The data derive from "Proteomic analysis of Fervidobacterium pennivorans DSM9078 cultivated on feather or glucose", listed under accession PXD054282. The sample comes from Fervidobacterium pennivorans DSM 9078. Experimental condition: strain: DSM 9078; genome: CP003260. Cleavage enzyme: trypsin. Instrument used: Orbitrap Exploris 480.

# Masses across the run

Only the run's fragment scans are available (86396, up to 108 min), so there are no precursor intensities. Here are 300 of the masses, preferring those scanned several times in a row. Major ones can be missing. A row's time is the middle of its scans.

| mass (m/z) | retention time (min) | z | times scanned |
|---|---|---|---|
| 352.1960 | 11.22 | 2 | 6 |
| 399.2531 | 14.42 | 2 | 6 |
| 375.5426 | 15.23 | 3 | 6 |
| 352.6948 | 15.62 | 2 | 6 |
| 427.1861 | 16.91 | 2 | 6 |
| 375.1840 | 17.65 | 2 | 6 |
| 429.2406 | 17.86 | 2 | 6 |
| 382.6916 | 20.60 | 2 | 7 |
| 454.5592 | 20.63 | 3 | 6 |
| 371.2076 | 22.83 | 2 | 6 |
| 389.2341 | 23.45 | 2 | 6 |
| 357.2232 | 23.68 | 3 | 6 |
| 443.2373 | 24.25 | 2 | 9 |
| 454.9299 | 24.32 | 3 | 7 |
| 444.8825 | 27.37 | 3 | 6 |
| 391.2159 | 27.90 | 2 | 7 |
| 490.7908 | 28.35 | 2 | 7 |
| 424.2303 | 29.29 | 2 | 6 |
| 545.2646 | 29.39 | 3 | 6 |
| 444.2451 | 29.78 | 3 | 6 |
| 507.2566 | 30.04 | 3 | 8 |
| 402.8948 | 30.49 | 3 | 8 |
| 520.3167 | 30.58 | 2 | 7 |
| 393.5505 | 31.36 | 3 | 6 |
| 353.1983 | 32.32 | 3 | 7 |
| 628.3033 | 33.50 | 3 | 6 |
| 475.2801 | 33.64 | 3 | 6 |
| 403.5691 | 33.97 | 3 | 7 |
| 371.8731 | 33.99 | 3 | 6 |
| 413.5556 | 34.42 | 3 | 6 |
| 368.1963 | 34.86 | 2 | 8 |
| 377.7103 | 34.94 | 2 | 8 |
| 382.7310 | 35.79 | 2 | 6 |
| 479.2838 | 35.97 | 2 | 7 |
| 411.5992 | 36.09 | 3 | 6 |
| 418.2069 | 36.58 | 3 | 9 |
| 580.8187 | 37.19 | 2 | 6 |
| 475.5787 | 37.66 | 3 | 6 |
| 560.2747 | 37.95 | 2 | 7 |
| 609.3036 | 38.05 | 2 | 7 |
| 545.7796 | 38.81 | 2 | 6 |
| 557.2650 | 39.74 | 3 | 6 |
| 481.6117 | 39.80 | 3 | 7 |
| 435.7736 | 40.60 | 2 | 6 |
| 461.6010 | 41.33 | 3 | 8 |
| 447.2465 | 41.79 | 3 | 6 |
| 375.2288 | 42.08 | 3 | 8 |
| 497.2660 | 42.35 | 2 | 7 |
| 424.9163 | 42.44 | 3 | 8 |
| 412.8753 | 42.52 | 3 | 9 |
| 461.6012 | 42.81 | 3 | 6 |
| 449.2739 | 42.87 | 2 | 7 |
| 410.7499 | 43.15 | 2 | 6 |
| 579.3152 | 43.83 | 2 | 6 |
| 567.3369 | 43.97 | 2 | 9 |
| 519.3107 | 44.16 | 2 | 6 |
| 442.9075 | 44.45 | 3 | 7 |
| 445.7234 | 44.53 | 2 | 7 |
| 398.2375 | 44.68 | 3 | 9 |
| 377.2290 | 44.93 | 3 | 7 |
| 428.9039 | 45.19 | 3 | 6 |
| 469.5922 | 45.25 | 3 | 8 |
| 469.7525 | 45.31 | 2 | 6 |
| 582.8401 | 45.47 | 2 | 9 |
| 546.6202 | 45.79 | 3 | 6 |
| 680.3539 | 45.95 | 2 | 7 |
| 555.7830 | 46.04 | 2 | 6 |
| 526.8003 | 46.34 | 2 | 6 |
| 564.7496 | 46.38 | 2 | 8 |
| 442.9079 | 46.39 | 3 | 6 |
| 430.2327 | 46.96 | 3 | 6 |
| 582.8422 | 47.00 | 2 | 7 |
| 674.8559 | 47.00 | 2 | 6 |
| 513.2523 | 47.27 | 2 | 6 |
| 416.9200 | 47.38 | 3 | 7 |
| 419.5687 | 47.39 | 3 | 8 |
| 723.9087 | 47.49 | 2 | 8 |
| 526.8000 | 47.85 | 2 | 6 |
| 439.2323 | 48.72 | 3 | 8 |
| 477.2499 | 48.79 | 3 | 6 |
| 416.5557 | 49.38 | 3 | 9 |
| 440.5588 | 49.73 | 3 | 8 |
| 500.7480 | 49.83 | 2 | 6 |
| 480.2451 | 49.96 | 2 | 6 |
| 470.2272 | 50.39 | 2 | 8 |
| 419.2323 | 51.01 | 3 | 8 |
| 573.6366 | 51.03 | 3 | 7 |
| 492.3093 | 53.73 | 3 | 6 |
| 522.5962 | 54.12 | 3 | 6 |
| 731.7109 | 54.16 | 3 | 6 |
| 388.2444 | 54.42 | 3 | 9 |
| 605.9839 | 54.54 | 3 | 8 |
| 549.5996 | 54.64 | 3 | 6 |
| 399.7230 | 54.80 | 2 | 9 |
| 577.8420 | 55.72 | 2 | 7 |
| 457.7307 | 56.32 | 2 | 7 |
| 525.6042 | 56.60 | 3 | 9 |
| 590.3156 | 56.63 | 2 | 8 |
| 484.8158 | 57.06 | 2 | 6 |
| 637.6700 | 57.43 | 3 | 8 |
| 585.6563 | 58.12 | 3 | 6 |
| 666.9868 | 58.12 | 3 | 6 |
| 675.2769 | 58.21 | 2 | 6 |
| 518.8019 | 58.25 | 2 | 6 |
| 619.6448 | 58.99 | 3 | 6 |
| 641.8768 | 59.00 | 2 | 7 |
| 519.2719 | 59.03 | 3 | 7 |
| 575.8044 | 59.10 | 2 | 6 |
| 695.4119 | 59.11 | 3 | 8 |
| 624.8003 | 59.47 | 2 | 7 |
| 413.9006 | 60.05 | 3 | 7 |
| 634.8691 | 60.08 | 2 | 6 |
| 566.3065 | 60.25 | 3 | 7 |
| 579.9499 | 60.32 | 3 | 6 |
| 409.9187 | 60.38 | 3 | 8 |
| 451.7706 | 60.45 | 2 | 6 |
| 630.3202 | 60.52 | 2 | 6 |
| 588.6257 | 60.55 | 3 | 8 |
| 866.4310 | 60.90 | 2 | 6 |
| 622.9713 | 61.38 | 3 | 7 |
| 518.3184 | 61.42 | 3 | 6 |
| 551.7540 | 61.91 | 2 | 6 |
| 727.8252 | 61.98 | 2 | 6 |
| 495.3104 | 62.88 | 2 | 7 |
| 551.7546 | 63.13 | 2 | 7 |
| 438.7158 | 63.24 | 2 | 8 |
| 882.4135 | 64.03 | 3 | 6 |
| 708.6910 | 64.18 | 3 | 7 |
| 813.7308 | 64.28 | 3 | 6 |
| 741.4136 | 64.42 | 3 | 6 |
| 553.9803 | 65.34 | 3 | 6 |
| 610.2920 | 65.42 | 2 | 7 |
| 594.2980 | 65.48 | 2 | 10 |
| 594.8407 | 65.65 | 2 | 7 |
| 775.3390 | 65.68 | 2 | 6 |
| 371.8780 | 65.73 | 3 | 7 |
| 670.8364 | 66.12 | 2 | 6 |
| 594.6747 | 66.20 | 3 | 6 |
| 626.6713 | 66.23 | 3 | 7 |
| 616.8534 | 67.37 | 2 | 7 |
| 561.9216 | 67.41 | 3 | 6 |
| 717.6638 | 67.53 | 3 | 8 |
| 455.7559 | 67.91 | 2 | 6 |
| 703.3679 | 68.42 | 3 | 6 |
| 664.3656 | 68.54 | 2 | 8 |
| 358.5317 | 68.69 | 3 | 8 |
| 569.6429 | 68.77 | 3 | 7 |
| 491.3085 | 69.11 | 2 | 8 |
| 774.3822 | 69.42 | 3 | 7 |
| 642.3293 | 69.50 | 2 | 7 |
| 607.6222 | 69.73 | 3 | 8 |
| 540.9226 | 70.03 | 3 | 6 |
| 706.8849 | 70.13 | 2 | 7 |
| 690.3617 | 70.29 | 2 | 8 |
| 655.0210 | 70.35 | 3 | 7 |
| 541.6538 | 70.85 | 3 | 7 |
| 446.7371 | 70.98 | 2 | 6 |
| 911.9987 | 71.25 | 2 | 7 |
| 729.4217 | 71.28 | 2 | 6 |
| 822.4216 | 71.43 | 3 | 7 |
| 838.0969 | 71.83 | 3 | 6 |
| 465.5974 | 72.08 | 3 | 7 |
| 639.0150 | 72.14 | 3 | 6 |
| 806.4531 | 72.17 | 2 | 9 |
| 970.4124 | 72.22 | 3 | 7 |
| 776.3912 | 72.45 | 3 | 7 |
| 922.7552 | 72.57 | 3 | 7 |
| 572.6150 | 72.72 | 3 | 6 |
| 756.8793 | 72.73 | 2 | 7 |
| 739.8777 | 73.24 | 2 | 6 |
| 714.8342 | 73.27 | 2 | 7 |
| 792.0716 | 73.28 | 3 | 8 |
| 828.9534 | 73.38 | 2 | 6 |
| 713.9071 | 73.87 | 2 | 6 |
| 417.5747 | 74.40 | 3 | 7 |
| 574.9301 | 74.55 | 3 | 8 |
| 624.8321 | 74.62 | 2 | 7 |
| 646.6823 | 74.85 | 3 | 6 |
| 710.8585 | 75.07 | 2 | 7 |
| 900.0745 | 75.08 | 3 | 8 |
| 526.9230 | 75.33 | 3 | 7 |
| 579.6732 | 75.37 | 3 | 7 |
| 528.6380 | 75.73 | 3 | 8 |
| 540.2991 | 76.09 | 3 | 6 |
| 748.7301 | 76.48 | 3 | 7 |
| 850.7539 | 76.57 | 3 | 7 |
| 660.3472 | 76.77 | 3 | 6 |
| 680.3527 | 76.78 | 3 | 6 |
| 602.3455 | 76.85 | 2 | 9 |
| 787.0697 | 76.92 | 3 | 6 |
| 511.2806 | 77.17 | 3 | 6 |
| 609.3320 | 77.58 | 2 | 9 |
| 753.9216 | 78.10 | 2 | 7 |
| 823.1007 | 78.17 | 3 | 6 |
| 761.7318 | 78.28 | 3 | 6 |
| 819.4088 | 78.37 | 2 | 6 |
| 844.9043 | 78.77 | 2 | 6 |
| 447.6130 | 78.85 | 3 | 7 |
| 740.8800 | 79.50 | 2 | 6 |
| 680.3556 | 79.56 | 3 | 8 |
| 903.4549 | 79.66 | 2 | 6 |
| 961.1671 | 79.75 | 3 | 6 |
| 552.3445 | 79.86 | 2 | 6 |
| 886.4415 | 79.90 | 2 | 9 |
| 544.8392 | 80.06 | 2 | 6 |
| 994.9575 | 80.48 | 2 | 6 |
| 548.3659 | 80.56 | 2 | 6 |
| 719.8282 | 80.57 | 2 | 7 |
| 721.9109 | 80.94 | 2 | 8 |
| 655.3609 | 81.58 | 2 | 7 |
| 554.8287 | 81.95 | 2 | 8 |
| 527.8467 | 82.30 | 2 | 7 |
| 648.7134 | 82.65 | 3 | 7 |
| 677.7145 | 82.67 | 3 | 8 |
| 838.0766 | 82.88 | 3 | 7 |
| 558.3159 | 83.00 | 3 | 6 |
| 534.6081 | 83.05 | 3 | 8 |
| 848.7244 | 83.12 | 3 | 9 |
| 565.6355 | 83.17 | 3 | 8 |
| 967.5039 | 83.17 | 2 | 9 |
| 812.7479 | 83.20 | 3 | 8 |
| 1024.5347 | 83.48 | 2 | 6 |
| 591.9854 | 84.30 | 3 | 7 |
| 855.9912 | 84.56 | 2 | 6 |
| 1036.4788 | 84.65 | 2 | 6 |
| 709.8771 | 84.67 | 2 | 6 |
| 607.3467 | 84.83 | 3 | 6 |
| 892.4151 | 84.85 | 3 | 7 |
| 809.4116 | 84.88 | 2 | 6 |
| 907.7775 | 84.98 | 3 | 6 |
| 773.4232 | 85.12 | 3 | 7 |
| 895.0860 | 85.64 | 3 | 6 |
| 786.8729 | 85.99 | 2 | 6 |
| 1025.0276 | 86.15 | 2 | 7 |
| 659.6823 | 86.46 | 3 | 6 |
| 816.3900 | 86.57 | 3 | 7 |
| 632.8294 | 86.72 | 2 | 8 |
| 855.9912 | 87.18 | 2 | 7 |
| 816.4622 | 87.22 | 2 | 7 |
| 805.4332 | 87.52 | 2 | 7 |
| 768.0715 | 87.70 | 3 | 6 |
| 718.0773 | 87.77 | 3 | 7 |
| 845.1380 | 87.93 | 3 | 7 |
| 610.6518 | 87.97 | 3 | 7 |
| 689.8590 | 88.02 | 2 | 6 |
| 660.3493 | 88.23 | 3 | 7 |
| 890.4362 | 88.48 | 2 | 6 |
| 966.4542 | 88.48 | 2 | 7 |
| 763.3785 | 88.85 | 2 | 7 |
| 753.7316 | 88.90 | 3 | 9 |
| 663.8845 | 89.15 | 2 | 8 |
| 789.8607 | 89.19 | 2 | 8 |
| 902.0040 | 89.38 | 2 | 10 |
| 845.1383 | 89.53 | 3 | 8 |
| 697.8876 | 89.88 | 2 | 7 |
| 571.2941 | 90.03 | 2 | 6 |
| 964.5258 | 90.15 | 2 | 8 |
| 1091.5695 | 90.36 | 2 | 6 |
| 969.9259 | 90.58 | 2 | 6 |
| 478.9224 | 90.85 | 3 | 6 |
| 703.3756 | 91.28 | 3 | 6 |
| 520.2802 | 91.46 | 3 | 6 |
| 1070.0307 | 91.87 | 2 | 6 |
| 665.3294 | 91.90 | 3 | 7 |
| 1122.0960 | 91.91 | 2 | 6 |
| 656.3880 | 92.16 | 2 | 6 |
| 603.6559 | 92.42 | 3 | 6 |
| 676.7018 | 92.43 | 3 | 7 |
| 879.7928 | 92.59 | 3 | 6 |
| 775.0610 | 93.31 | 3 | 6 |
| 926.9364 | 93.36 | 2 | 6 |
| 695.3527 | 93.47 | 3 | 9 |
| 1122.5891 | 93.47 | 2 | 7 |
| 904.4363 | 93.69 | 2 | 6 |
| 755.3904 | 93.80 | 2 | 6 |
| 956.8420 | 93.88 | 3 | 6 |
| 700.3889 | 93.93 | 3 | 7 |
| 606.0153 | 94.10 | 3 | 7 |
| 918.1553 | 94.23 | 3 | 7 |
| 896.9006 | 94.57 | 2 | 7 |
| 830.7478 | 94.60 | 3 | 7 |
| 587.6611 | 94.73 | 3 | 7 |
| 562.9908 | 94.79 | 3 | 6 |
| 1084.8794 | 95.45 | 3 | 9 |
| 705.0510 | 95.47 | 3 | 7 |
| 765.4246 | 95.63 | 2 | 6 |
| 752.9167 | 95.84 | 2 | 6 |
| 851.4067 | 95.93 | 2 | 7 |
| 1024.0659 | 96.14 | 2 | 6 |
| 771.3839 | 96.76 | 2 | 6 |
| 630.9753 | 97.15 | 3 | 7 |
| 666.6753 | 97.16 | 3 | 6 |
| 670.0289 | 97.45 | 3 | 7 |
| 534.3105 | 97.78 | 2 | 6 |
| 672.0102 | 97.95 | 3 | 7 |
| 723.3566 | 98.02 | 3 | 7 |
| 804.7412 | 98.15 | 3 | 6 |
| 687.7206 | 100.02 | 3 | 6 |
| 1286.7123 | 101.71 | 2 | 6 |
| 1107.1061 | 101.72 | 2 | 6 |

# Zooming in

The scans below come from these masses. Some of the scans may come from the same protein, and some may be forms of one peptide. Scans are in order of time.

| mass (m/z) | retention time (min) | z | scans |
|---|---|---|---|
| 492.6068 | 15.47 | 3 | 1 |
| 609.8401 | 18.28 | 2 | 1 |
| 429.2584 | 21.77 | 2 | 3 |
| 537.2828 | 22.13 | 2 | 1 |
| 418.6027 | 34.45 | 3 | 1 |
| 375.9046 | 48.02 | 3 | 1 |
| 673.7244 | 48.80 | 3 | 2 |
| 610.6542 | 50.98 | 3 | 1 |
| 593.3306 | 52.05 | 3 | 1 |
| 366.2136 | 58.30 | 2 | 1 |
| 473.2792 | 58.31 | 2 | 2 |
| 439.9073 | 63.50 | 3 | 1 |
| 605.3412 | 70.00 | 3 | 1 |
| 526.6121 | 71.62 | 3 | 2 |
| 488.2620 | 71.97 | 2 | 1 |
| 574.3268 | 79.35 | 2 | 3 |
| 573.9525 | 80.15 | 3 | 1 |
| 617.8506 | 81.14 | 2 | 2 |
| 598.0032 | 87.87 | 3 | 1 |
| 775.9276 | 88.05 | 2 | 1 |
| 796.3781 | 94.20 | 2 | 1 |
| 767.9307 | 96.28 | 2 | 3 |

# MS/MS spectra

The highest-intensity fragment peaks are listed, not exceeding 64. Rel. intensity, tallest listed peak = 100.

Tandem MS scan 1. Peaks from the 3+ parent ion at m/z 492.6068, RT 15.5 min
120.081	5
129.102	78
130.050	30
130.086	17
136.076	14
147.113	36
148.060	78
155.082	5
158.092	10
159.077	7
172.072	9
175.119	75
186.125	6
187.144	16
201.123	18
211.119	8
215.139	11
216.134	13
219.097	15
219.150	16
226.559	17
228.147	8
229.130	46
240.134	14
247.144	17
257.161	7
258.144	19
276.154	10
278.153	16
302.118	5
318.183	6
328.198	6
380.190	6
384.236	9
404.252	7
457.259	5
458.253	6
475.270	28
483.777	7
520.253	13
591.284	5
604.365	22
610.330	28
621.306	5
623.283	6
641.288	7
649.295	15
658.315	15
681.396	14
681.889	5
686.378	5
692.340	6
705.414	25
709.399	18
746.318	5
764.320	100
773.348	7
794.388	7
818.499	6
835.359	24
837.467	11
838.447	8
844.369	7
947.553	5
Peak identities: y1 +K at 147.113, y2 +E at 276.154, y3 +K at 404.252, y5 +IS at 604.365, y6 +T at 705.414, y7 +I at 818.499, b2 +NG at 172.072, b6 at 658.315, y1-H2O at 129.102, y1-NH3 at 130.086, y2-H2O at 258.144, b6-NH3 at 641.288
First choice: NGTQKEITISKEK 0.99
From: Membrane-associated Zn-dependent protease (Ferpe_1301, H9UCY5)

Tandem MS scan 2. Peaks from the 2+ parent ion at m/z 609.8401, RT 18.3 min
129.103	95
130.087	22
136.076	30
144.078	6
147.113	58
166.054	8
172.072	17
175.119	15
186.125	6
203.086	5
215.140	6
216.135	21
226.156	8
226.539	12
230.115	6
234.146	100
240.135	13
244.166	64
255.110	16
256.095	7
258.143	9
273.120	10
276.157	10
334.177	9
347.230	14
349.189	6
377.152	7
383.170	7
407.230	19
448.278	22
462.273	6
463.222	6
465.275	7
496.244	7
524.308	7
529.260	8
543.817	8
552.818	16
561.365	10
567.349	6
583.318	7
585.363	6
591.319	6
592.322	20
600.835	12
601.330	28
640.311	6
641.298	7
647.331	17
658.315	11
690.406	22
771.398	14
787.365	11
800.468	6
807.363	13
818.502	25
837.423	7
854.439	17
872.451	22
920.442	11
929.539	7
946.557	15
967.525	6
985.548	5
Relative to scan 1, the neutral mass is about 257.13 Da lighter. Recurring here: scan 1's b2, b6 and y1. Shifted by that mass: scan 1's y5 to 347.230 (y3 here), y6 to 448.278 (y4 here), y7 to 561.365 (y5 here).
Peak identities: y1 +K at 147.113, y2 +S at 234.146, y3 +I at 347.230, y4 +T at 448.278, y5 +I at 561.365, y6 +E at 690.406, y7 +K at 818.502, y8 +Q at 946.557, y9^2+ +T at 524.308, y10^2+ +G at 552.818, b2 +NG at 172.072, b3 +T at 273.120, b6 +QKE at 658.315, b7 +I at 771.398, b8 +T at 872.451, y1-H2O at 129.103, y1-NH3 at 130.087, y2-H2O at 216.135, y8-NH3 at 929.539, y8-NH3^2+ at 465.275, y10-H2O^2+ at 543.817, b3-H2O at 255.110, b3-NH3 at 256.095, b4-H2O at 383.170, b6-H2O at 640.311, b6-NH3 at 641.298, b8-H2O at 854.439, b9-H2O at 967.525, a2 at 144.078, precursor-H2O^2+ at 600.835, precursor-NH3^2+ at 601.330, IT internal at 215.140, TQ internal at 230.115
First choice: NGTQKEITISK 0.99
From: Membrane-associated Zn-dependent protease (Ferpe_1301, H9UCY5)

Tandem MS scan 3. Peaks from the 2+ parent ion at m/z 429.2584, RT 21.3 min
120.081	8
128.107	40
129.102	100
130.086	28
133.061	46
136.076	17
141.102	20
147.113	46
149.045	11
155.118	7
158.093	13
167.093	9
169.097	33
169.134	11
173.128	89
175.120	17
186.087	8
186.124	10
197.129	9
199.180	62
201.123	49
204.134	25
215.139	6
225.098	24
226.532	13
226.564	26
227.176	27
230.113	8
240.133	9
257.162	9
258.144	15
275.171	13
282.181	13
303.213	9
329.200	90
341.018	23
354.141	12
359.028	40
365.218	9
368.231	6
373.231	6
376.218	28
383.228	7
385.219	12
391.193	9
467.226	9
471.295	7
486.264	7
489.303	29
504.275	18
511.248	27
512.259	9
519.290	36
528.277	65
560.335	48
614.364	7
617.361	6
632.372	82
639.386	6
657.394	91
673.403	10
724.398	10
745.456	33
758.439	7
Peak identities: y1 +K at 147.113, y2 +Q at 275.171, y3 +T at 376.218, y4 +L at 489.303, y5 +A at 560.335, y6 +P at 657.394, y6^2+ at 329.200, y7 +T at 758.439, b2 +VT at 201.123, y1-H2O at 129.102, y1-NH3 at 130.086, y2-H2O at 257.162, y2-NH3 at 258.144, y4-H2O at 471.295, y6-H2O at 639.386, a2 at 173.128, PAL internal at 282.181, TPAL internal at 383.228
First choice: VTPALTQK 0.99
From: Membrane-associated Zn-dependent protease (Ferpe_1301, H9UCY5)

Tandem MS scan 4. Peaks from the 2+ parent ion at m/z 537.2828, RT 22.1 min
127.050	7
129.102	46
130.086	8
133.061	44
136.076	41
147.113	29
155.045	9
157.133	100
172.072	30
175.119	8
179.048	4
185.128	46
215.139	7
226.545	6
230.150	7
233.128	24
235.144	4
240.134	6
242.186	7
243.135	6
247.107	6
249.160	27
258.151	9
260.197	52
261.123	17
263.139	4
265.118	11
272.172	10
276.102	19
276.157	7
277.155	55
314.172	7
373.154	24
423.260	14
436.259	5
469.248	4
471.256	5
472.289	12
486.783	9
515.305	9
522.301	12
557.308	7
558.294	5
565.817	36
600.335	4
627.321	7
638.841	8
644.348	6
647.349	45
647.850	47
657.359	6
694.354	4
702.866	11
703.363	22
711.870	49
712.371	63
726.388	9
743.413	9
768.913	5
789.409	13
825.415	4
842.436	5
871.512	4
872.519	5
Peak identities: y1 +N at 133.061, y8 at 789.409, b2 +GN at 172.072, b9 at 842.436, b10^2+ +V at 471.256, y6-H2O at 657.359, b2-NH3 at 155.045, b9-NH3 at 825.415
First choice: GNIGGKVESVN 0.50
From: Membrane-associated Zn-dependent protease (Ferpe_1301, H9UCY5), if the peptide is right

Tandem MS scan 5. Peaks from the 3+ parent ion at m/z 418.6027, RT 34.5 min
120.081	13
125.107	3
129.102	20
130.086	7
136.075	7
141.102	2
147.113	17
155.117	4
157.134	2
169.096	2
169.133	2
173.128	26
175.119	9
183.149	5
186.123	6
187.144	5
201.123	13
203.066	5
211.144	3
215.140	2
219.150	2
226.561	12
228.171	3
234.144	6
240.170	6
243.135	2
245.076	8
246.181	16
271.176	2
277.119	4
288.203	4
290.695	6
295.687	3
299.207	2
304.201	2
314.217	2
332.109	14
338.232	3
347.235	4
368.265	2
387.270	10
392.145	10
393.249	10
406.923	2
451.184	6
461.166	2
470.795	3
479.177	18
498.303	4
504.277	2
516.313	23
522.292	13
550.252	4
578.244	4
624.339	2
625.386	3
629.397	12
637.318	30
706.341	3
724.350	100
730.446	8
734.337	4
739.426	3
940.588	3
Peak identities: y1 +R at 175.119, y2 +L at 288.203, y3 +V at 387.270, y4 +E at 516.313, y5 +L at 629.397, y6 +T at 730.446, y8 +PL at 940.588, y8^2+ at 470.795, b2 +KG at 186.123, b3 +K at 314.217, y2-NH3 at 271.176, y4-H2O at 498.303, b2-NH3 at 169.096, b6-H2O^2+ at 304.201
First choice: KGKPLTLEVLR 0.99
From: Membrane-associated Zn-dependent protease (Ferpe_1301, H9UCY5)
Probably co-isolated: LSDEFVK (2+, m/z 419.22): y1 at 147.113, b2 at 201.123, y2 at 246.181, y3 at 393.249, y4 at 522.292, y5 at 637.318, y6 at 724.350

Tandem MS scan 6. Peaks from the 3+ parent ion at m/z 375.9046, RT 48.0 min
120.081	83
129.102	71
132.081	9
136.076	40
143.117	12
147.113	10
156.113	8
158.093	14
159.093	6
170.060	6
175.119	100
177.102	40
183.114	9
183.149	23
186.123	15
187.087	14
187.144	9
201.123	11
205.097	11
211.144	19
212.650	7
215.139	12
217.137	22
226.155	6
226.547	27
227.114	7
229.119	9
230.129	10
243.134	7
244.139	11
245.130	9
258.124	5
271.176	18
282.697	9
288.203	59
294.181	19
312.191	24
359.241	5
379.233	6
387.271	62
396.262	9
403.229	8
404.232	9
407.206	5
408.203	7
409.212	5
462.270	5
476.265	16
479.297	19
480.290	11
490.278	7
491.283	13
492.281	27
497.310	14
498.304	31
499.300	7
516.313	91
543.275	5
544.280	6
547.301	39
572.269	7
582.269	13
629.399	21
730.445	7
Compared with scan 5, the neutral mass is about 128.09 Da lighter. The peaks in common include that scan's y1, y2, y3, y4, y5 and y6. Shifted by that mass: scan 5's b3 to 186.123 (b2 here).
Peak identities: y1 +R at 175.119, y2 +L at 288.203, y3 +V at 387.271, y4 +E at 516.313, y5 +L at 629.399, y6 +T at 730.445, b2 +GK at 186.123, b4 +PL at 396.262, b5 +T at 497.310, y1-NH3 at 158.093, y2-NH3 at 271.176, y4-H2O at 498.304, b4-NH3 at 379.233, b5-H2O at 479.297, PLT-H2O internal at 294.181, PLT internal at 312.191
First choice: GKPLTLEVLR 0.98
From: Membrane-associated Zn-dependent protease (Ferpe_1301, H9UCY5)

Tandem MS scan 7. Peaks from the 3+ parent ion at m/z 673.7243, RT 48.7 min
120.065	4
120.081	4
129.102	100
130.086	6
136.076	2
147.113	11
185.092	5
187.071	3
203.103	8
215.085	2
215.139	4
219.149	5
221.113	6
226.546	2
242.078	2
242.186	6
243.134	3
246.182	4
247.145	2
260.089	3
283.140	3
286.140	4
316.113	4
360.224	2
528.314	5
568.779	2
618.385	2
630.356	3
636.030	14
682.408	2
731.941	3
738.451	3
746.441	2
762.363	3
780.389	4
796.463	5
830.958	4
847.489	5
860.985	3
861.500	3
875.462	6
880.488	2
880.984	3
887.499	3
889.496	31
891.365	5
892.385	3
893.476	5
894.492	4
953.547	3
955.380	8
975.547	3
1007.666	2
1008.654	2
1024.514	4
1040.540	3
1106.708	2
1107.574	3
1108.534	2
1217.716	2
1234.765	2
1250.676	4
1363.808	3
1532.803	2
Peak identities: y1 +K at 147.113, y2 +V at 246.182, y3 +N at 360.224, y5 +PA at 528.314, y7 +PL at 738.451, y10 +VIR at 1106.708, y11 +Q at 1234.765, y12 +E at 1363.808, y12^2+ at 682.408, y13^2+ +V at 731.941, y14^2+ +E at 796.463, y15^2+ +E at 860.985, y16^2+ +G at 889.496, y17^2+ +K at 953.547, y17^3+ at 636.030, b2 +IK at 242.186, b16^2+ at 887.499, y1-H2O at 129.102, y1-NH3 at 130.086, y16-H2O^2+ at 880.488, y16-NH3^2+ at 880.984, PAN internal at 283.140, GEE internal at 316.113
First choice: IKGEEVEQVIRPLPANVK 0.99
From: Membrane-associated Zn-dependent protease (Ferpe_1301, H9UCY5)
Probably co-isolated: DGSLQTQVLTSAK (2+, m/z 674.36): b3 at 260.089, y6 at 618.385, y7 at 746.441, y8 at 847.489, y9 at 975.547

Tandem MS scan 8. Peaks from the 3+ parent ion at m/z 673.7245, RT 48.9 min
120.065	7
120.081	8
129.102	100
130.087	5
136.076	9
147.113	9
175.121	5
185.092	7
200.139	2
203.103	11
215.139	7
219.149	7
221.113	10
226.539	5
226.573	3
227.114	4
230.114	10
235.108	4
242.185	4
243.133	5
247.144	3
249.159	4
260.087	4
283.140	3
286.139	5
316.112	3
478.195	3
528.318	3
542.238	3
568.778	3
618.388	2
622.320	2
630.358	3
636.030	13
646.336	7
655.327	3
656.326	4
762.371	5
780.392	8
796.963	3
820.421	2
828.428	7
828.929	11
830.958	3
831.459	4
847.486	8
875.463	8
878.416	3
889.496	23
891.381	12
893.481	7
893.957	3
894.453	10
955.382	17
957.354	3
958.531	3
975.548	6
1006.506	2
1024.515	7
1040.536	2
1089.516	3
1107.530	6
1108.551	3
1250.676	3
The same precursor as scan 7 and at about the same time. Shared peaks include scan 7's b2, y1, y5, y16^2+ and y17^3+.
Peak identities: y1 +K at 147.113, y5 at 528.318, y16^2+ at 889.496, y17^3+ +K at 636.030, b2 +IK at 242.185, y1-H2O at 129.102, y1-NH3 at 130.087
First choice: IKGEEVEQVIRPLPANVK 0.60
From: Membrane-associated Zn-dependent protease (Ferpe_1301, H9UCY5), if the peptide is right

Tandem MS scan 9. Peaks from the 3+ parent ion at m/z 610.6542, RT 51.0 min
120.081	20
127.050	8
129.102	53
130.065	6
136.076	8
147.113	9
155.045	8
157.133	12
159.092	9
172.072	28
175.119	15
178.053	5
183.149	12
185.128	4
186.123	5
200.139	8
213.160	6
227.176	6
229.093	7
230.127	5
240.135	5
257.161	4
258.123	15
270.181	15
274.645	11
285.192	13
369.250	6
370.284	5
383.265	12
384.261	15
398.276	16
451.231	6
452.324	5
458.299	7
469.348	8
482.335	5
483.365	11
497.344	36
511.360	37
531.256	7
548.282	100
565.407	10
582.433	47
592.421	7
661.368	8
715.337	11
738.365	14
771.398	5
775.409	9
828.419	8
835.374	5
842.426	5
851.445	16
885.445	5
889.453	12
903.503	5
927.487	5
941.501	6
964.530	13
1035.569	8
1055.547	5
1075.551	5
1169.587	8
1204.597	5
Peak identities: y1 +R at 175.119, y3 +FE at 451.231, y4 +P at 548.282, y4^2+ at 274.645, y5 +I at 661.368, y6 +N at 775.409, y7 +N at 889.453, y9 +SV at 1075.551, y10 +E at 1204.597, b2 +GN at 172.072, b10 at 941.501, b11 +N at 1055.547, b12 +N at 1169.587, b16^2+ at 828.419, y4-NH3 at 531.256, b2-NH3 at 155.045, a3 at 257.161, GKV internal at 285.192, immonium F at 120.081
First choice: GNIGGKVESVNNIPFER 0.99
From: Membrane-associated Zn-dependent protease (Ferpe_1301, H9UCY5)

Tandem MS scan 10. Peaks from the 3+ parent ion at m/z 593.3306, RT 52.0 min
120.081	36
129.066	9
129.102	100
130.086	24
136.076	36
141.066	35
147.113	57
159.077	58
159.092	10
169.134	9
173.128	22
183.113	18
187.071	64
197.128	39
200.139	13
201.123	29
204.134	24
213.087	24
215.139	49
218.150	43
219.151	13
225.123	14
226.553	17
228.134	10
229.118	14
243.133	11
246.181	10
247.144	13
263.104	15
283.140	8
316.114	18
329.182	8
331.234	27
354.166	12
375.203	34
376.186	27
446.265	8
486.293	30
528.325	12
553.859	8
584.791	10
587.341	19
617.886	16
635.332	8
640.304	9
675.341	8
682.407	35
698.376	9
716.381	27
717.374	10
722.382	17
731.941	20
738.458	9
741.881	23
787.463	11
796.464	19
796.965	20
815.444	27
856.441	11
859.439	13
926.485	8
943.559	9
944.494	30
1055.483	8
Relative to scan 7, the neutral mass is about 241.18 Da lighter. Shared peaks include scan 7's y1, y2, y7, y12^2+, y13^2+ and y14^2+.
Peak identities: y1 +K at 147.113, y2 +V at 246.181, y7 at 738.458, y10^2+ +VIR at 553.859, y11^2+ +Q at 617.886, y12^2+ +E at 682.407, y13^2+ +V at 731.941, y14^2+ +E at 796.464, b2 +GE at 187.071, b3 +E at 316.114, y1-H2O at 129.102, y1-NH3 at 130.086, y14-H2O^2+ at 787.463, a2 at 159.077, PAN internal at 283.140, y14^2+ M+1 at 796.965
First choice: GEEVEQVIRPLPANVK 0.99
From: Membrane-associated Zn-dependent protease (Ferpe_1301, H9UCY5)

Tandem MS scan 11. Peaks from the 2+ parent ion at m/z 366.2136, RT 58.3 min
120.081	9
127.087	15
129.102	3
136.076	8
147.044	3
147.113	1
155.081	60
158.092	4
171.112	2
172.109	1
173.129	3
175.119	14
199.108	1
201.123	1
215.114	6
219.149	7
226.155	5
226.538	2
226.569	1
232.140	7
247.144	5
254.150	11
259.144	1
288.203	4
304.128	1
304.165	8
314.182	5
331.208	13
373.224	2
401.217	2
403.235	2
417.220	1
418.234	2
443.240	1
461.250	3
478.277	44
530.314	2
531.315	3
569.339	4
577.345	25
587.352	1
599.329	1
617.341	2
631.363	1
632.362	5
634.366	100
Peak identities: y1 +R at 175.119, y2 +G at 232.140, y3 +V at 331.208, y4 +F at 478.277, y5 +V at 577.345, y6 +G at 634.366, b2 +PG at 155.081, b3 +V at 254.150, b4 +F at 401.217, y1-NH3 at 158.092, y2-NH3 at 215.114, y3-NH3 at 314.182, y4-NH3 at 461.250, y6-NH3 at 617.341, a2 at 127.087, a3 at 226.155, a4 at 373.224, VF-CO internal at 219.149, VF internal at 247.144, GVF internal at 304.165, GVFV internal at 403.235, immonium F at 120.081
First choice: PGVFVGR 0.99
From: Membrane-associated Zn-dependent protease (Ferpe_1301, H9UCY5)

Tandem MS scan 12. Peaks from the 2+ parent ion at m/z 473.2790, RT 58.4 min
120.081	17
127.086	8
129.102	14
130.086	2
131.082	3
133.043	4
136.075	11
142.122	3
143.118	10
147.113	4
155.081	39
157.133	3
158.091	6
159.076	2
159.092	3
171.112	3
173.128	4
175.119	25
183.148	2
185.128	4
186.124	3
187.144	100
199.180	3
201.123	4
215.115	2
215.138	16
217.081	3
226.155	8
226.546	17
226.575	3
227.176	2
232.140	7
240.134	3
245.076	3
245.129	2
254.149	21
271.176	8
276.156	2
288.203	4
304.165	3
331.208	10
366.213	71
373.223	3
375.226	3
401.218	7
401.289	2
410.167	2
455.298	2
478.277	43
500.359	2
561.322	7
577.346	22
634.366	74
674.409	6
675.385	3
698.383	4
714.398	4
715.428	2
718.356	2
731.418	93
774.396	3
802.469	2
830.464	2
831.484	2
Compared with scan 11, this peptide measures about 214.13 Da heavier. Recurring here: scan 11's y1, y2, y3, y4, y5 and y6.
Peak identities: y1 +R at 175.119, y2 +G at 232.140, y3 +V at 331.208, y4 +F at 478.277, y5 +V at 577.346, y6 +G at 634.366, y7 +P at 731.418, y7^2+ at 366.213, b2 +TL at 215.138, y1-NH3 at 158.091, y2-NH3 at 215.115, y7-NH3 at 714.398, a2 at 187.144, PG-CO internal at 127.086, PG internal at 155.081, PGV internal at 254.149, GVF internal at 304.165, PGVF internal at 401.218, immonium F at 120.081
First choice: TLPGVFVGR 0.99
From: Membrane-associated Zn-dependent protease (Ferpe_1301, H9UCY5)

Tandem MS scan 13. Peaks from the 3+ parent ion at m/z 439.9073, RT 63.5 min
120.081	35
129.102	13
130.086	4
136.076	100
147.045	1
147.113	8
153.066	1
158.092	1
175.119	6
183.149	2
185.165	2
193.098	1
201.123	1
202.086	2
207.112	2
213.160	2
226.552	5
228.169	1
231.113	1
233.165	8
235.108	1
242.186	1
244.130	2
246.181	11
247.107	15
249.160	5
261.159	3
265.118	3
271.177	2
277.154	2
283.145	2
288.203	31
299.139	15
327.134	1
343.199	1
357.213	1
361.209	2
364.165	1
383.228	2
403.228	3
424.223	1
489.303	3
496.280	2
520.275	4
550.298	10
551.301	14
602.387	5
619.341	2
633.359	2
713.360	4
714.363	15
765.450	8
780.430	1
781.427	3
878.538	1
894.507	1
Peak identities: y1 +K at 147.113, y2 +V at 246.181, y3 +D at 361.209, y4 +K at 489.303, y5 +L at 602.387, y6 +Y at 765.450, y6^2+ at 383.228, y7 +L at 878.538, y1-H2O at 129.102, y1-NH3 at 130.086, y2-H2O at 228.169, y3-H2O at 343.199, a2 at 265.118, FL-CO internal at 233.165, LK internal at 242.186, KD internal at 244.130, LY-CO internal at 249.160, FL internal at 261.159, LY internal at 277.154, LKD internal at 357.213, YFL internal at 424.223, YLKD internal at 520.275, immonium F at 120.081, immonium Y at 136.076
First choice: EYFLYLKDVK 0.99
From: Membrane-associated Zn-dependent protease (Ferpe_1301, H9UCY5)

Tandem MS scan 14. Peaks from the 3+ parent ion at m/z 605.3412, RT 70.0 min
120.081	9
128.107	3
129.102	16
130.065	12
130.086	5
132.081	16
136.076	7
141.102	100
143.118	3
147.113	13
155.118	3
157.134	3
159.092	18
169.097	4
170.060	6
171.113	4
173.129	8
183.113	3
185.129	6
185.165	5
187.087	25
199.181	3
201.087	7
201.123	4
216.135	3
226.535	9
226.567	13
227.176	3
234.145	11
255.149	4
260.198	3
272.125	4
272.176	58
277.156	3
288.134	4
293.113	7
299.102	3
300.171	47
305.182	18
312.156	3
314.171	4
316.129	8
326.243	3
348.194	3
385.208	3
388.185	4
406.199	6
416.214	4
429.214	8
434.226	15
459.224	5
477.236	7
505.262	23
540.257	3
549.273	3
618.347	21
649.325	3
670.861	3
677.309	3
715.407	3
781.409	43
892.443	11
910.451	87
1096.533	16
Peak identities: y1 +K at 147.113, y2 +L at 260.198, b2 +VT at 201.123, y1-H2O at 129.102, y1-NH3 at 130.086, b2-H2O at 183.113, a2 at 173.129, immonium F at 120.081, immonium Y at 136.076
First choice: VTPALTQKEYFLYLK 0.60
From: Membrane-associated Zn-dependent protease (Ferpe_1301, H9UCY5), if the peptide is right
Probably co-isolated: LWEYLAEASK (2+, m/z 605.31): y2 at 234.145, b2 at 300.171, y3 at 305.182, b3 at 429.214, y4 at 434.226, y5 at 505.262, y6 at 618.347, y7 at 781.409, y8 at 910.451, y9 at 1096.533

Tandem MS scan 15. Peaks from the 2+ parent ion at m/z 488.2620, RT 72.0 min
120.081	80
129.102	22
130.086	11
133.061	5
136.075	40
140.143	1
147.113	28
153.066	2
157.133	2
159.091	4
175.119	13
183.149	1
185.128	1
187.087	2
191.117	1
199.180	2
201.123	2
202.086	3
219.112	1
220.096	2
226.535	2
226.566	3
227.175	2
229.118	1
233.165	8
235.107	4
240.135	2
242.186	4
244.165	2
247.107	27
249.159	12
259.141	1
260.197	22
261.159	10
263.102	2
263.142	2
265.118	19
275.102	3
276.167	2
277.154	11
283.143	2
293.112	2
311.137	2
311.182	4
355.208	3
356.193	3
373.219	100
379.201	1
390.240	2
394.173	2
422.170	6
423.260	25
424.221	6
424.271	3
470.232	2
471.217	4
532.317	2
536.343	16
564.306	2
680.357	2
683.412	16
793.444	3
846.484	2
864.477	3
Against scan 13, this peptide measures about 342.19 Da lighter. The peaks in common include that scan's y1. Shifted by that mass: that scan's y5 to 260.197 (y2 here), y6 to 423.260 (y3 here), y7 to 536.343 (y4 here).
Peak identities: y1 +K at 147.113, y2 +L at 260.197, y3 +Y at 423.260, y4 +L at 536.343, y5 +F at 683.412, b2 +EY at 293.112, y1-H2O at 129.102, y1-NH3 at 130.086, y2-H2O at 242.186, b2-H2O at 275.102, b3-H2O at 422.170, a2 at 265.118, FL-CO internal at 233.165, LY-CO internal at 249.159, FL internal at 261.159, LY internal at 277.154, YF-CO internal at 283.143, YF internal at 311.137, LYL internal at 390.240, YFL internal at 424.221, immonium F at 120.081, immonium Y at 136.075
First choice: EYFLYLK 0.99
From: Membrane-associated Zn-dependent protease (Ferpe_1301, H9UCY5)

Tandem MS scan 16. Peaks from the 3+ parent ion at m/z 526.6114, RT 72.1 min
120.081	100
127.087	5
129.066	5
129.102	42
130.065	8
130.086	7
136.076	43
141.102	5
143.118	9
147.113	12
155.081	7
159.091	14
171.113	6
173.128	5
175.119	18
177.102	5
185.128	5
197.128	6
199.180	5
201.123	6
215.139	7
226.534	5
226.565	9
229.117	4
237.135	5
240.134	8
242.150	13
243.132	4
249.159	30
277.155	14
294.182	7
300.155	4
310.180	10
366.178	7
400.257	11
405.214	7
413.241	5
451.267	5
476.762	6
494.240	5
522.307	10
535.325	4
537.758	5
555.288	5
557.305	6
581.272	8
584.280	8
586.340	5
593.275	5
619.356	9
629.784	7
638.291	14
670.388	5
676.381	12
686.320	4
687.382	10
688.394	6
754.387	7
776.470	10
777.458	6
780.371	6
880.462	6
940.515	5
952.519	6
Peak identities: y1 +R at 175.119, y3 +IY at 451.267, y4 +A at 522.307, y5 +P at 619.356, y5^2+ at 310.180, y6 +G at 676.381, y8 +GF at 880.462, b2 +VH at 237.135, b3 +E at 366.178, b5 +FA at 584.280, b7 +IG at 754.387, AIG internal at 242.150, immonium F at 120.081, immonium Y at 136.076
First choice: VHEFAIGFGPAIYR selected as M+1 0.90
From: Membrane-associated Zn-dependent protease (Ferpe_1301, H9UCY5)

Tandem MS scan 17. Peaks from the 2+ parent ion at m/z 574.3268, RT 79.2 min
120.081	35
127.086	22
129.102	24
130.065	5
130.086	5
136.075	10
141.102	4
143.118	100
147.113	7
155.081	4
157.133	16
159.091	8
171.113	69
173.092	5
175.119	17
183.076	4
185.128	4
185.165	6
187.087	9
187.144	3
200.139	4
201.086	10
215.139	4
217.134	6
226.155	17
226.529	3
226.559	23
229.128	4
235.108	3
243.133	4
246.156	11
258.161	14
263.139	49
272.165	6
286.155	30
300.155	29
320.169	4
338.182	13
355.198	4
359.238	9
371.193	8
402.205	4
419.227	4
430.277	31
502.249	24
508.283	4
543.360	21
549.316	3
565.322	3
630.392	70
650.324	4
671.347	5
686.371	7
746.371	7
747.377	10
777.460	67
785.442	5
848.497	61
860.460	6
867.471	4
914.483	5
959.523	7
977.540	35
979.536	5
Peak identities: y1 +R at 175.119, y2 +A at 246.156, y3 +I at 359.238, y4 +A at 430.277, y5 +I at 543.360, y6 +S at 630.392, y7 +F at 777.460, y8 +A at 848.497, y9 +E at 977.540, b2 +GL at 171.113, b3 +E at 300.155, b4 +A at 371.193, y2-NH3 at 229.128, y9-H2O at 959.523, a2 at 143.118, precursor-H2O^2+ at 565.322, IA-CO internal at 157.133, EA-CO internal at 173.092, EA-H2O internal at 183.076, IA internal at 185.128, EA internal at 201.086, LE-CO internal at 215.139, FS internal at 235.108, LE internal at 243.133, AFSI internal at 419.227, immonium F at 120.081
First choice: GLEAFSIAIAR 0.99
From: Membrane-associated Zn-dependent protease (Ferpe_1301, H9UCY5)

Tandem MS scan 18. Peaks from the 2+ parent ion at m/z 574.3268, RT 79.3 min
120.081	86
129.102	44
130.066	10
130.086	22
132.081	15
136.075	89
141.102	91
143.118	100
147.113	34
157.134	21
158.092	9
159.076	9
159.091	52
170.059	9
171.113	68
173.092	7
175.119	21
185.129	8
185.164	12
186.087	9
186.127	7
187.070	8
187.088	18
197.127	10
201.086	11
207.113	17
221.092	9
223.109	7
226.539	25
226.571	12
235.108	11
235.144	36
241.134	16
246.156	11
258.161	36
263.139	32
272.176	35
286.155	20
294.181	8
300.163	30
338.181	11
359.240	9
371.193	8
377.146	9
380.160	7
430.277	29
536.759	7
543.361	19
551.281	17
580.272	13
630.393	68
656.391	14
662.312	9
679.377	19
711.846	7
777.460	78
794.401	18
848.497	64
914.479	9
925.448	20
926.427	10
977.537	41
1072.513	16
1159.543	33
Same precursor as scan 17 and at about the same time. Recurring here: scan 17's y2, y3, y4, y5, y6, y7, y8 and y9.
Peak identities: y1 +R at 175.119, y2 +A at 246.156, y3 +I at 359.240, y4 +A at 430.277, y5 +I at 543.361, y6 +S at 630.393, y7 +F at 777.460, y8 +A at 848.497, y9 +E at 977.537, b2 +GL at 171.113, b4 +EA at 371.193, y1-NH3 at 158.092, a2 at 143.118, immonium F at 120.081
First choice: GLEAFSIAIAR 0.99
From: Membrane-associated Zn-dependent protease (Ferpe_1301, H9UCY5)

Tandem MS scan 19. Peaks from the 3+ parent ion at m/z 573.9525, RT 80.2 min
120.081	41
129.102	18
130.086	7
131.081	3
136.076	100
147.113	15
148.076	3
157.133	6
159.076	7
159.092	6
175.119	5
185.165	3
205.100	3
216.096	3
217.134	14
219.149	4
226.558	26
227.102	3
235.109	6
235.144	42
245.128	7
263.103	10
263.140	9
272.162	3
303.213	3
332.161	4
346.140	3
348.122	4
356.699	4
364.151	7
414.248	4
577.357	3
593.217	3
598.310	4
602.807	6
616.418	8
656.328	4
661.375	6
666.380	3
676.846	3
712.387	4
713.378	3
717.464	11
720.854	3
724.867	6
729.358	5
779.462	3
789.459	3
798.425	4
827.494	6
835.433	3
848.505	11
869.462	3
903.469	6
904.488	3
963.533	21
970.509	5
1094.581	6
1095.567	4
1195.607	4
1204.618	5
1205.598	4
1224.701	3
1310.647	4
Peak identities: y1 +K at 147.113, y2 +R at 303.213, y5 +SII at 616.418, y6 +T at 717.464, y7 +M at 848.505, y8 +D at 963.533, y9 +M at 1094.581, y10 +T at 1195.607, y10^2+ at 598.310, y11 +D at 1310.647, y12^2+ +F at 729.358, b2 +YV at 263.140, y1-H2O at 129.102, y1-NH3 at 130.086, y12-NH3^2+ at 720.854, b2-H2O at 245.128, a2 at 235.144, FD-CO internal at 235.109, FD internal at 263.103, FDT-H2O internal at 346.140, DTM internal at 348.122, FDT internal at 364.151, immonium F at 120.081, immonium Y at 136.076
First choice: YVFDTMDMTSIIRK 0.99
From: Membrane-associated Zn-dependent protease (Ferpe_1301, H9UCY5)
Probably co-isolated: TGIPFSFTAHSLGAWK (3+, m/z 573.97): b2 at 159.076, b3 at 272.162, y7 at 798.425, y8 at 869.462, y9 at 970.509, y11 at 1204.618

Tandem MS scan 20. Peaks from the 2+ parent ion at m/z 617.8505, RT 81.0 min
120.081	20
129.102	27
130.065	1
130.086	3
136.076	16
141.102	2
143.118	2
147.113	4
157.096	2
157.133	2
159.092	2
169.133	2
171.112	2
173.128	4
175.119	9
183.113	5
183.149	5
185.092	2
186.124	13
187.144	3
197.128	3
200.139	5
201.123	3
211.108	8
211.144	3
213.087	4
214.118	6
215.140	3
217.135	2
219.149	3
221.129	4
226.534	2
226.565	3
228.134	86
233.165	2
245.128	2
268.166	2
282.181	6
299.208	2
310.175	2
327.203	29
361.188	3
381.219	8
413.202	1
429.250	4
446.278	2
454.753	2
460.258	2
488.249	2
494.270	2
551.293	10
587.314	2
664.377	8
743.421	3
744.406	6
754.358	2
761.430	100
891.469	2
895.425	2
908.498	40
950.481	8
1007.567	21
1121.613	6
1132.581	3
Peak identities: y1 +R at 175.119, y4 +GYV at 494.270, y5 +G at 551.293, y6 +L at 664.377, y7 +P at 761.430, y7^2+ at 381.219, y8 +F at 908.498, y8^2+ at 454.753, y9 +V at 1007.567, y10 +N at 1121.613, b2 +IN at 228.134, b3 +V at 327.203, y7-NH3 at 744.406, y8-NH3 at 891.469, b2-NH3 at 211.108, b3-NH3 at 310.175, a2 at 200.139, a3 at 299.208, LG-CO internal at 143.118, LG internal at 171.112, PL-CO internal at 183.149, NV-CO internal at 186.124, PL internal at 211.144, NV internal at 214.118, FP-CO internal at 217.135, FP internal at 245.128, PLG internal at 268.166, NVF internal at 361.188, PLGGY internal at 488.249, immonium F at 120.081, immonium Y at 136.076
First choice: INVFPLGGYVR 0.99
From: Membrane-associated Zn-dependent protease (Ferpe_1301, H9UCY5)

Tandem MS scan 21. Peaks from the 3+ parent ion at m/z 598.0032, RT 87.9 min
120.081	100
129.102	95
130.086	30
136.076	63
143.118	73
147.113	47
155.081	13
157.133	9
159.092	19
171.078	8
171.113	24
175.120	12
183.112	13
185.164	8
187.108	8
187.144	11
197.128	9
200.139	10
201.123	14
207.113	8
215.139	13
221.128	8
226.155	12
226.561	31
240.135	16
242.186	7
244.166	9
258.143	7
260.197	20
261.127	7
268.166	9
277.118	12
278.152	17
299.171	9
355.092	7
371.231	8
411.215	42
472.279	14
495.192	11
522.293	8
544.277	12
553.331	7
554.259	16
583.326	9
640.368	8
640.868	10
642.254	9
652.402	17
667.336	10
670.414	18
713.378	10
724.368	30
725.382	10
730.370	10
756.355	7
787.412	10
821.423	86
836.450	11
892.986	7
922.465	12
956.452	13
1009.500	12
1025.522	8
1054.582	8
Peak identities: y1 +K at 147.113, y2 +M at 278.152, y4 +FE at 554.259, y5 +I at 667.336, y6 +G at 724.368, y7 +P at 821.423, y7^2+ at 411.215, y8 +T at 922.465, y9 +S at 1009.500, b2 +EK at 258.143, b3 +L at 371.231, b6 +LSV at 670.414, y1-H2O at 129.102, y1-NH3 at 130.086, y2-NH3 at 261.127, b2-H2O at 240.135, b5-H2O at 553.331, b6-H2O at 652.402, GI-CO internal at 143.118, PG internal at 155.081, GI internal at 171.113, LS-H2O internal at 183.112, SV internal at 187.108, LS internal at 201.123, KL internal at 242.186, PGI internal at 268.166, FE internal at 277.118, PGIFE internal at 544.277, immonium F at 120.081
First choice: EKLLSVLSTPGIFEMK 0.99
From: Membrane-associated Zn-dependent protease (Ferpe_1301, H9UCY5)

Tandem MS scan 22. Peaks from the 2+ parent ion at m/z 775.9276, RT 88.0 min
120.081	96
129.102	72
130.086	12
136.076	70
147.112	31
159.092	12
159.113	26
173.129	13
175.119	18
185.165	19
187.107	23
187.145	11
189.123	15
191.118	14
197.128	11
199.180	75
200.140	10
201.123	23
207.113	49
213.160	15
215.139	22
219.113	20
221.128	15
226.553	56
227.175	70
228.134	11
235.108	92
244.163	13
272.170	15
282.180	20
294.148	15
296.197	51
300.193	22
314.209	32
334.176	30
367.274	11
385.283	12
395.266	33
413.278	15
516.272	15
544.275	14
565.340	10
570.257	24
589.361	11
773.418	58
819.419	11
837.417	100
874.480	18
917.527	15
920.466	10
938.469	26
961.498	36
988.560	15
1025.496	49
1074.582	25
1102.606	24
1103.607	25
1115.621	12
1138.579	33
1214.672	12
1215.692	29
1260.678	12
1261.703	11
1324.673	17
Peak identities: y1 +K at 147.112, y2 +M(ox) at 294.148, y4 +FE at 570.257, y7 +PGI at 837.417, y8 +T at 938.469, y9 +S at 1025.496, y10 +L at 1138.579, y12 +SV at 1324.673, b2 +LL at 227.175, b3 +S at 314.209, b4 +V at 413.278, y1-H2O at 129.102, y1-NH3 at 130.086, y7-CH4SO at 773.418, y9-CH4SO at 961.498, y10-CH4SO at 1074.582, y12-CH4SO at 1260.678, b3-H2O at 296.197, b4-H2O at 395.266, a2 at 199.180, a4 at 385.283, LSV-H2O internal at 282.180, LSV internal at 300.193, PGIFE internal at 544.275, immonium F at 120.081
First choice: LLSVLSTPGIFEM(ox)K 0.99
From: Membrane-associated Zn-dependent protease (Ferpe_1301, H9UCY5)

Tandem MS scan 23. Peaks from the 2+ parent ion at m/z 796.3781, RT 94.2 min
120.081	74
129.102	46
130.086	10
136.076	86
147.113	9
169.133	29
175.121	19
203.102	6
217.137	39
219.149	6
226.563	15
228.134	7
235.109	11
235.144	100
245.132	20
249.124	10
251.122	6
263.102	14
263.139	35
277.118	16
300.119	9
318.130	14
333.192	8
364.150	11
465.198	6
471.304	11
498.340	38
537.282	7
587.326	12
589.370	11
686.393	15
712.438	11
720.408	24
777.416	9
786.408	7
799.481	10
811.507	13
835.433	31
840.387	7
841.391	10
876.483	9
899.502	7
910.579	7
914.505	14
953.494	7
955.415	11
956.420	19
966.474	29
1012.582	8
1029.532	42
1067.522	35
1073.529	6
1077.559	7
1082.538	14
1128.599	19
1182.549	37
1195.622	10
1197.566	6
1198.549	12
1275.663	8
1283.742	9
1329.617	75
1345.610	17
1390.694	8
Compared with scan 19, this peptide measures about 128.09 Da lighter. Recurring here: scan 19's b2. Shifted by that mass: scan 19's y2 to 175.121 (y1 here), y6 to 589.370 (y5 here), y7 to 720.408 (y6 here), y8 to 835.433 (y7 here), y9 to 966.474 (y8 here).
Peak identities: y1 +R at 175.121, y5 at 589.370, y6 +M at 720.408, y7 +D at 835.433, y8 +M at 966.474, y9 +T at 1067.522, y10 +D at 1182.549, y11 +F at 1329.617, b2 +YV at 263.139, b2-H2O at 245.132, a2 at 235.144, FD-CO internal at 235.109, FD internal at 263.102, FDT internal at 364.150, immonium F at 120.081, immonium Y at 136.076
First choice: YVFDTMDMTSIIR 0.99
From: Membrane-associated Zn-dependent protease (Ferpe_1301, H9UCY5)
Probably co-isolated: TTDFVDDIVNAVQR (2+, m/z 796.90): b2 at 203.102, b3 at 318.130, b4 at 465.198, y5 at 587.326, y6 at 686.393, y7 at 799.481, y8 at 914.505, y9 at 1029.532, y10 at 1128.599, y11 at 1275.663, y12 at 1390.694

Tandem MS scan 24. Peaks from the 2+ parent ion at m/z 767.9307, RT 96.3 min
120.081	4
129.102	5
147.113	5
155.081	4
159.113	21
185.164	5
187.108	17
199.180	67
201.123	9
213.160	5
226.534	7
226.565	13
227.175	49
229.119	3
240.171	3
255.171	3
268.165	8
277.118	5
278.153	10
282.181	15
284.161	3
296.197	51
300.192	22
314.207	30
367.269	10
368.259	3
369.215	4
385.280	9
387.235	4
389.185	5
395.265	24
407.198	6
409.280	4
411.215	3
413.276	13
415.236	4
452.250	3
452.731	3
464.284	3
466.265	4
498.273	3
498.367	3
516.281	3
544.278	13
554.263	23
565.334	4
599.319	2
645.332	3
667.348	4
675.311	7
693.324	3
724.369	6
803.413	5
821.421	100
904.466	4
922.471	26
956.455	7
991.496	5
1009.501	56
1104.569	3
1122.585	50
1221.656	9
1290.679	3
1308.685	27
Compared with scan 22, the neutral mass is about 15.99 Da lighter. Shared peaks include that scan's b2, b3, b4 and y1. Moved by the same mass: scan 22's y2 to 278.153, y4 to 554.263, y7 to 821.421, y8 to 922.471, y9 to 1009.501.
Peak identities: y1 +K at 147.113, y2 +M at 278.153, y3 +E at 407.198, y4 +F at 554.263, y5 +I at 667.348, y6 +G at 724.369, y7 +P at 821.421, y7^2+ at 411.215, y8 +T at 922.471, y9 +S at 1009.501, y10 +L at 1122.585, y11 +V at 1221.656, y12 +S at 1308.685, b2 +LL at 227.175, b3 +S at 314.207, b4 +V at 413.276, y1-H2O at 129.102, y3-H2O at 389.185, y7-H2O at 803.413, y8-H2O at 904.466, y8-H2O^2+ at 452.731, y9-H2O at 991.496, y10-H2O at 1104.569, y12-H2O at 1290.679, b3-H2O at 296.197, b4-H2O at 395.265, a2 at 199.180, a4 at 385.280, PG internal at 155.081, SV-CO internal at 159.113, VL-CO internal at 185.164, SV internal at 187.108, LS internal at 201.123, VL internal at 213.160, PGI internal at 268.165, FE internal at 277.118, LSV-H2O internal at 282.181, LSV internal at 300.192, TPGI internal at 369.215, PGIF internal at 415.236, PGIFE internal at 544.278, immonium F at 120.081
First choice: LLSVLSTPGIFEMK 0.99
From: Membrane-associated Zn-dependent protease (Ferpe_1301, H9UCY5)

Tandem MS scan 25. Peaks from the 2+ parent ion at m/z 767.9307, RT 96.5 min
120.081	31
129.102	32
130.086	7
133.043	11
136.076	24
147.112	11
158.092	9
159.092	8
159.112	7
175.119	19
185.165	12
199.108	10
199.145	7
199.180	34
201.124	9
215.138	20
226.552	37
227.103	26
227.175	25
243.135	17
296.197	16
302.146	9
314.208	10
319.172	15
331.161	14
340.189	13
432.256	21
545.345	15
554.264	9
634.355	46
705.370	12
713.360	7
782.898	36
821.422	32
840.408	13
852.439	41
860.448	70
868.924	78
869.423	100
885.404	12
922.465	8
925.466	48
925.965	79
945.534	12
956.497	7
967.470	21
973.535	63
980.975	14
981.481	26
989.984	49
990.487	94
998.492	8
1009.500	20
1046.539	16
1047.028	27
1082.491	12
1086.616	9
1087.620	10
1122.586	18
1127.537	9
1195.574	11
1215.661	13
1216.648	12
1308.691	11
The same precursor as scan 24 and at about the same time. The peaks in common include scan 24's b3, y1, y4, y7, y8, y9, y10 and y12.
Peak identities: y1 +K at 147.112, y4 +FEM at 554.264, y7 +PGI at 821.422, y8 +T at 922.465, y9 +S at 1009.500, y10 +L at 1122.586, y12 +SV at 1308.691, b2 +LL at 227.175, b3 +S at 314.208, y1-H2O at 129.102, y1-NH3 at 130.086, b3-H2O at 296.197, a2 at 199.180, immonium F at 120.081
First choice: LLSVLSTPGIFEMK 0.99
From: Membrane-associated Zn-dependent protease (Ferpe_1301, H9UCY5)

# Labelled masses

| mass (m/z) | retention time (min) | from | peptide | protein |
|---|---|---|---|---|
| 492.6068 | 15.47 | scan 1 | NGTQKEITISKEK | Membrane-associated Zn-dependent protease (H9UCY5) |
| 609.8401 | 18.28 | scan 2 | NGTQKEITISK | Membrane-associated Zn-dependent protease (H9UCY5) |
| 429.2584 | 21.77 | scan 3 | VTPALTQK | Membrane-associated Zn-dependent protease (H9UCY5) |
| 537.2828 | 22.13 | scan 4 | GNIGGKVESVN (uncertain) | Membrane-associated Zn-dependent protease (H9UCY5), if the peptide is right |
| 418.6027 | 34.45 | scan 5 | KGKPLTLEVLR | Membrane-associated Zn-dependent protease (H9UCY5) |
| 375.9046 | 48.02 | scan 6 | GKPLTLEVLR | Membrane-associated Zn-dependent protease (H9UCY5) |
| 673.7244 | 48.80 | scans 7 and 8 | IKGEEVEQVIRPLPANVK | Membrane-associated Zn-dependent protease (H9UCY5) |
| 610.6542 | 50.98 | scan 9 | GNIGGKVESVNNIPFER | Membrane-associated Zn-dependent protease (H9UCY5) |
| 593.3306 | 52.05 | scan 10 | GEEVEQVIRPLPANVK | Membrane-associated Zn-dependent protease (H9UCY5) |
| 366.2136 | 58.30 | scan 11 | PGVFVGR | Membrane-associated Zn-dependent protease (H9UCY5) |
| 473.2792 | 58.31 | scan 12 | TLPGVFVGR | Membrane-associated Zn-dependent protease (H9UCY5) |
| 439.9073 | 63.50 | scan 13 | EYFLYLKDVK | Membrane-associated Zn-dependent protease (H9UCY5) |
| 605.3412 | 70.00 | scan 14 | VTPALTQKEYFLYLK (uncertain) | Membrane-associated Zn-dependent protease (H9UCY5), if the peptide is right |
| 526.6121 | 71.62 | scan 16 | VHEFAIGFGPAIYR selected as M+1 | Membrane-associated Zn-dependent protease (H9UCY5) |
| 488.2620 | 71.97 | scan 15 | EYFLYLK | Membrane-associated Zn-dependent protease (H9UCY5) |
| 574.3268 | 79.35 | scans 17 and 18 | GLEAFSIAIAR | Membrane-associated Zn-dependent protease (H9UCY5) |
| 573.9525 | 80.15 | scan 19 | YVFDTMDMTSIIRK | Membrane-associated Zn-dependent protease (H9UCY5) |
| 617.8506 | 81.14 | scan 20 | INVFPLGGYVR | Membrane-associated Zn-dependent protease (H9UCY5) |
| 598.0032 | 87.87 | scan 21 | EKLLSVLSTPGIFEMK | Membrane-associated Zn-dependent protease (H9UCY5) |
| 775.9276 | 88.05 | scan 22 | LLSVLSTPGIFEM(ox)K | Membrane-associated Zn-dependent protease (H9UCY5) |
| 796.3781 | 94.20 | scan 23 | YVFDTMDMTSIIR | Membrane-associated Zn-dependent protease (H9UCY5) |
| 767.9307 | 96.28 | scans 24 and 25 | LLSVLSTPGIFEMK | Membrane-associated Zn-dependent protease (H9UCY5) |

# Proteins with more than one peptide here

- Scans 1, 2, 3, 5, 6, 7, 9, 10, 11, 12, 13, 15, 16, 17, 18, 19, 20, 21, 22, 23, 24 and 25: 19 peptides of Membrane-associated Zn-dependent protease (Ferpe_1301, H9UCY5). These scans cover residues 36-49, 59-69, 152-175, 184-218, 309-326, 333-359, 367-377 and 388-396 of its 496 residues. Scans 4, 8 and 14 may belong here too.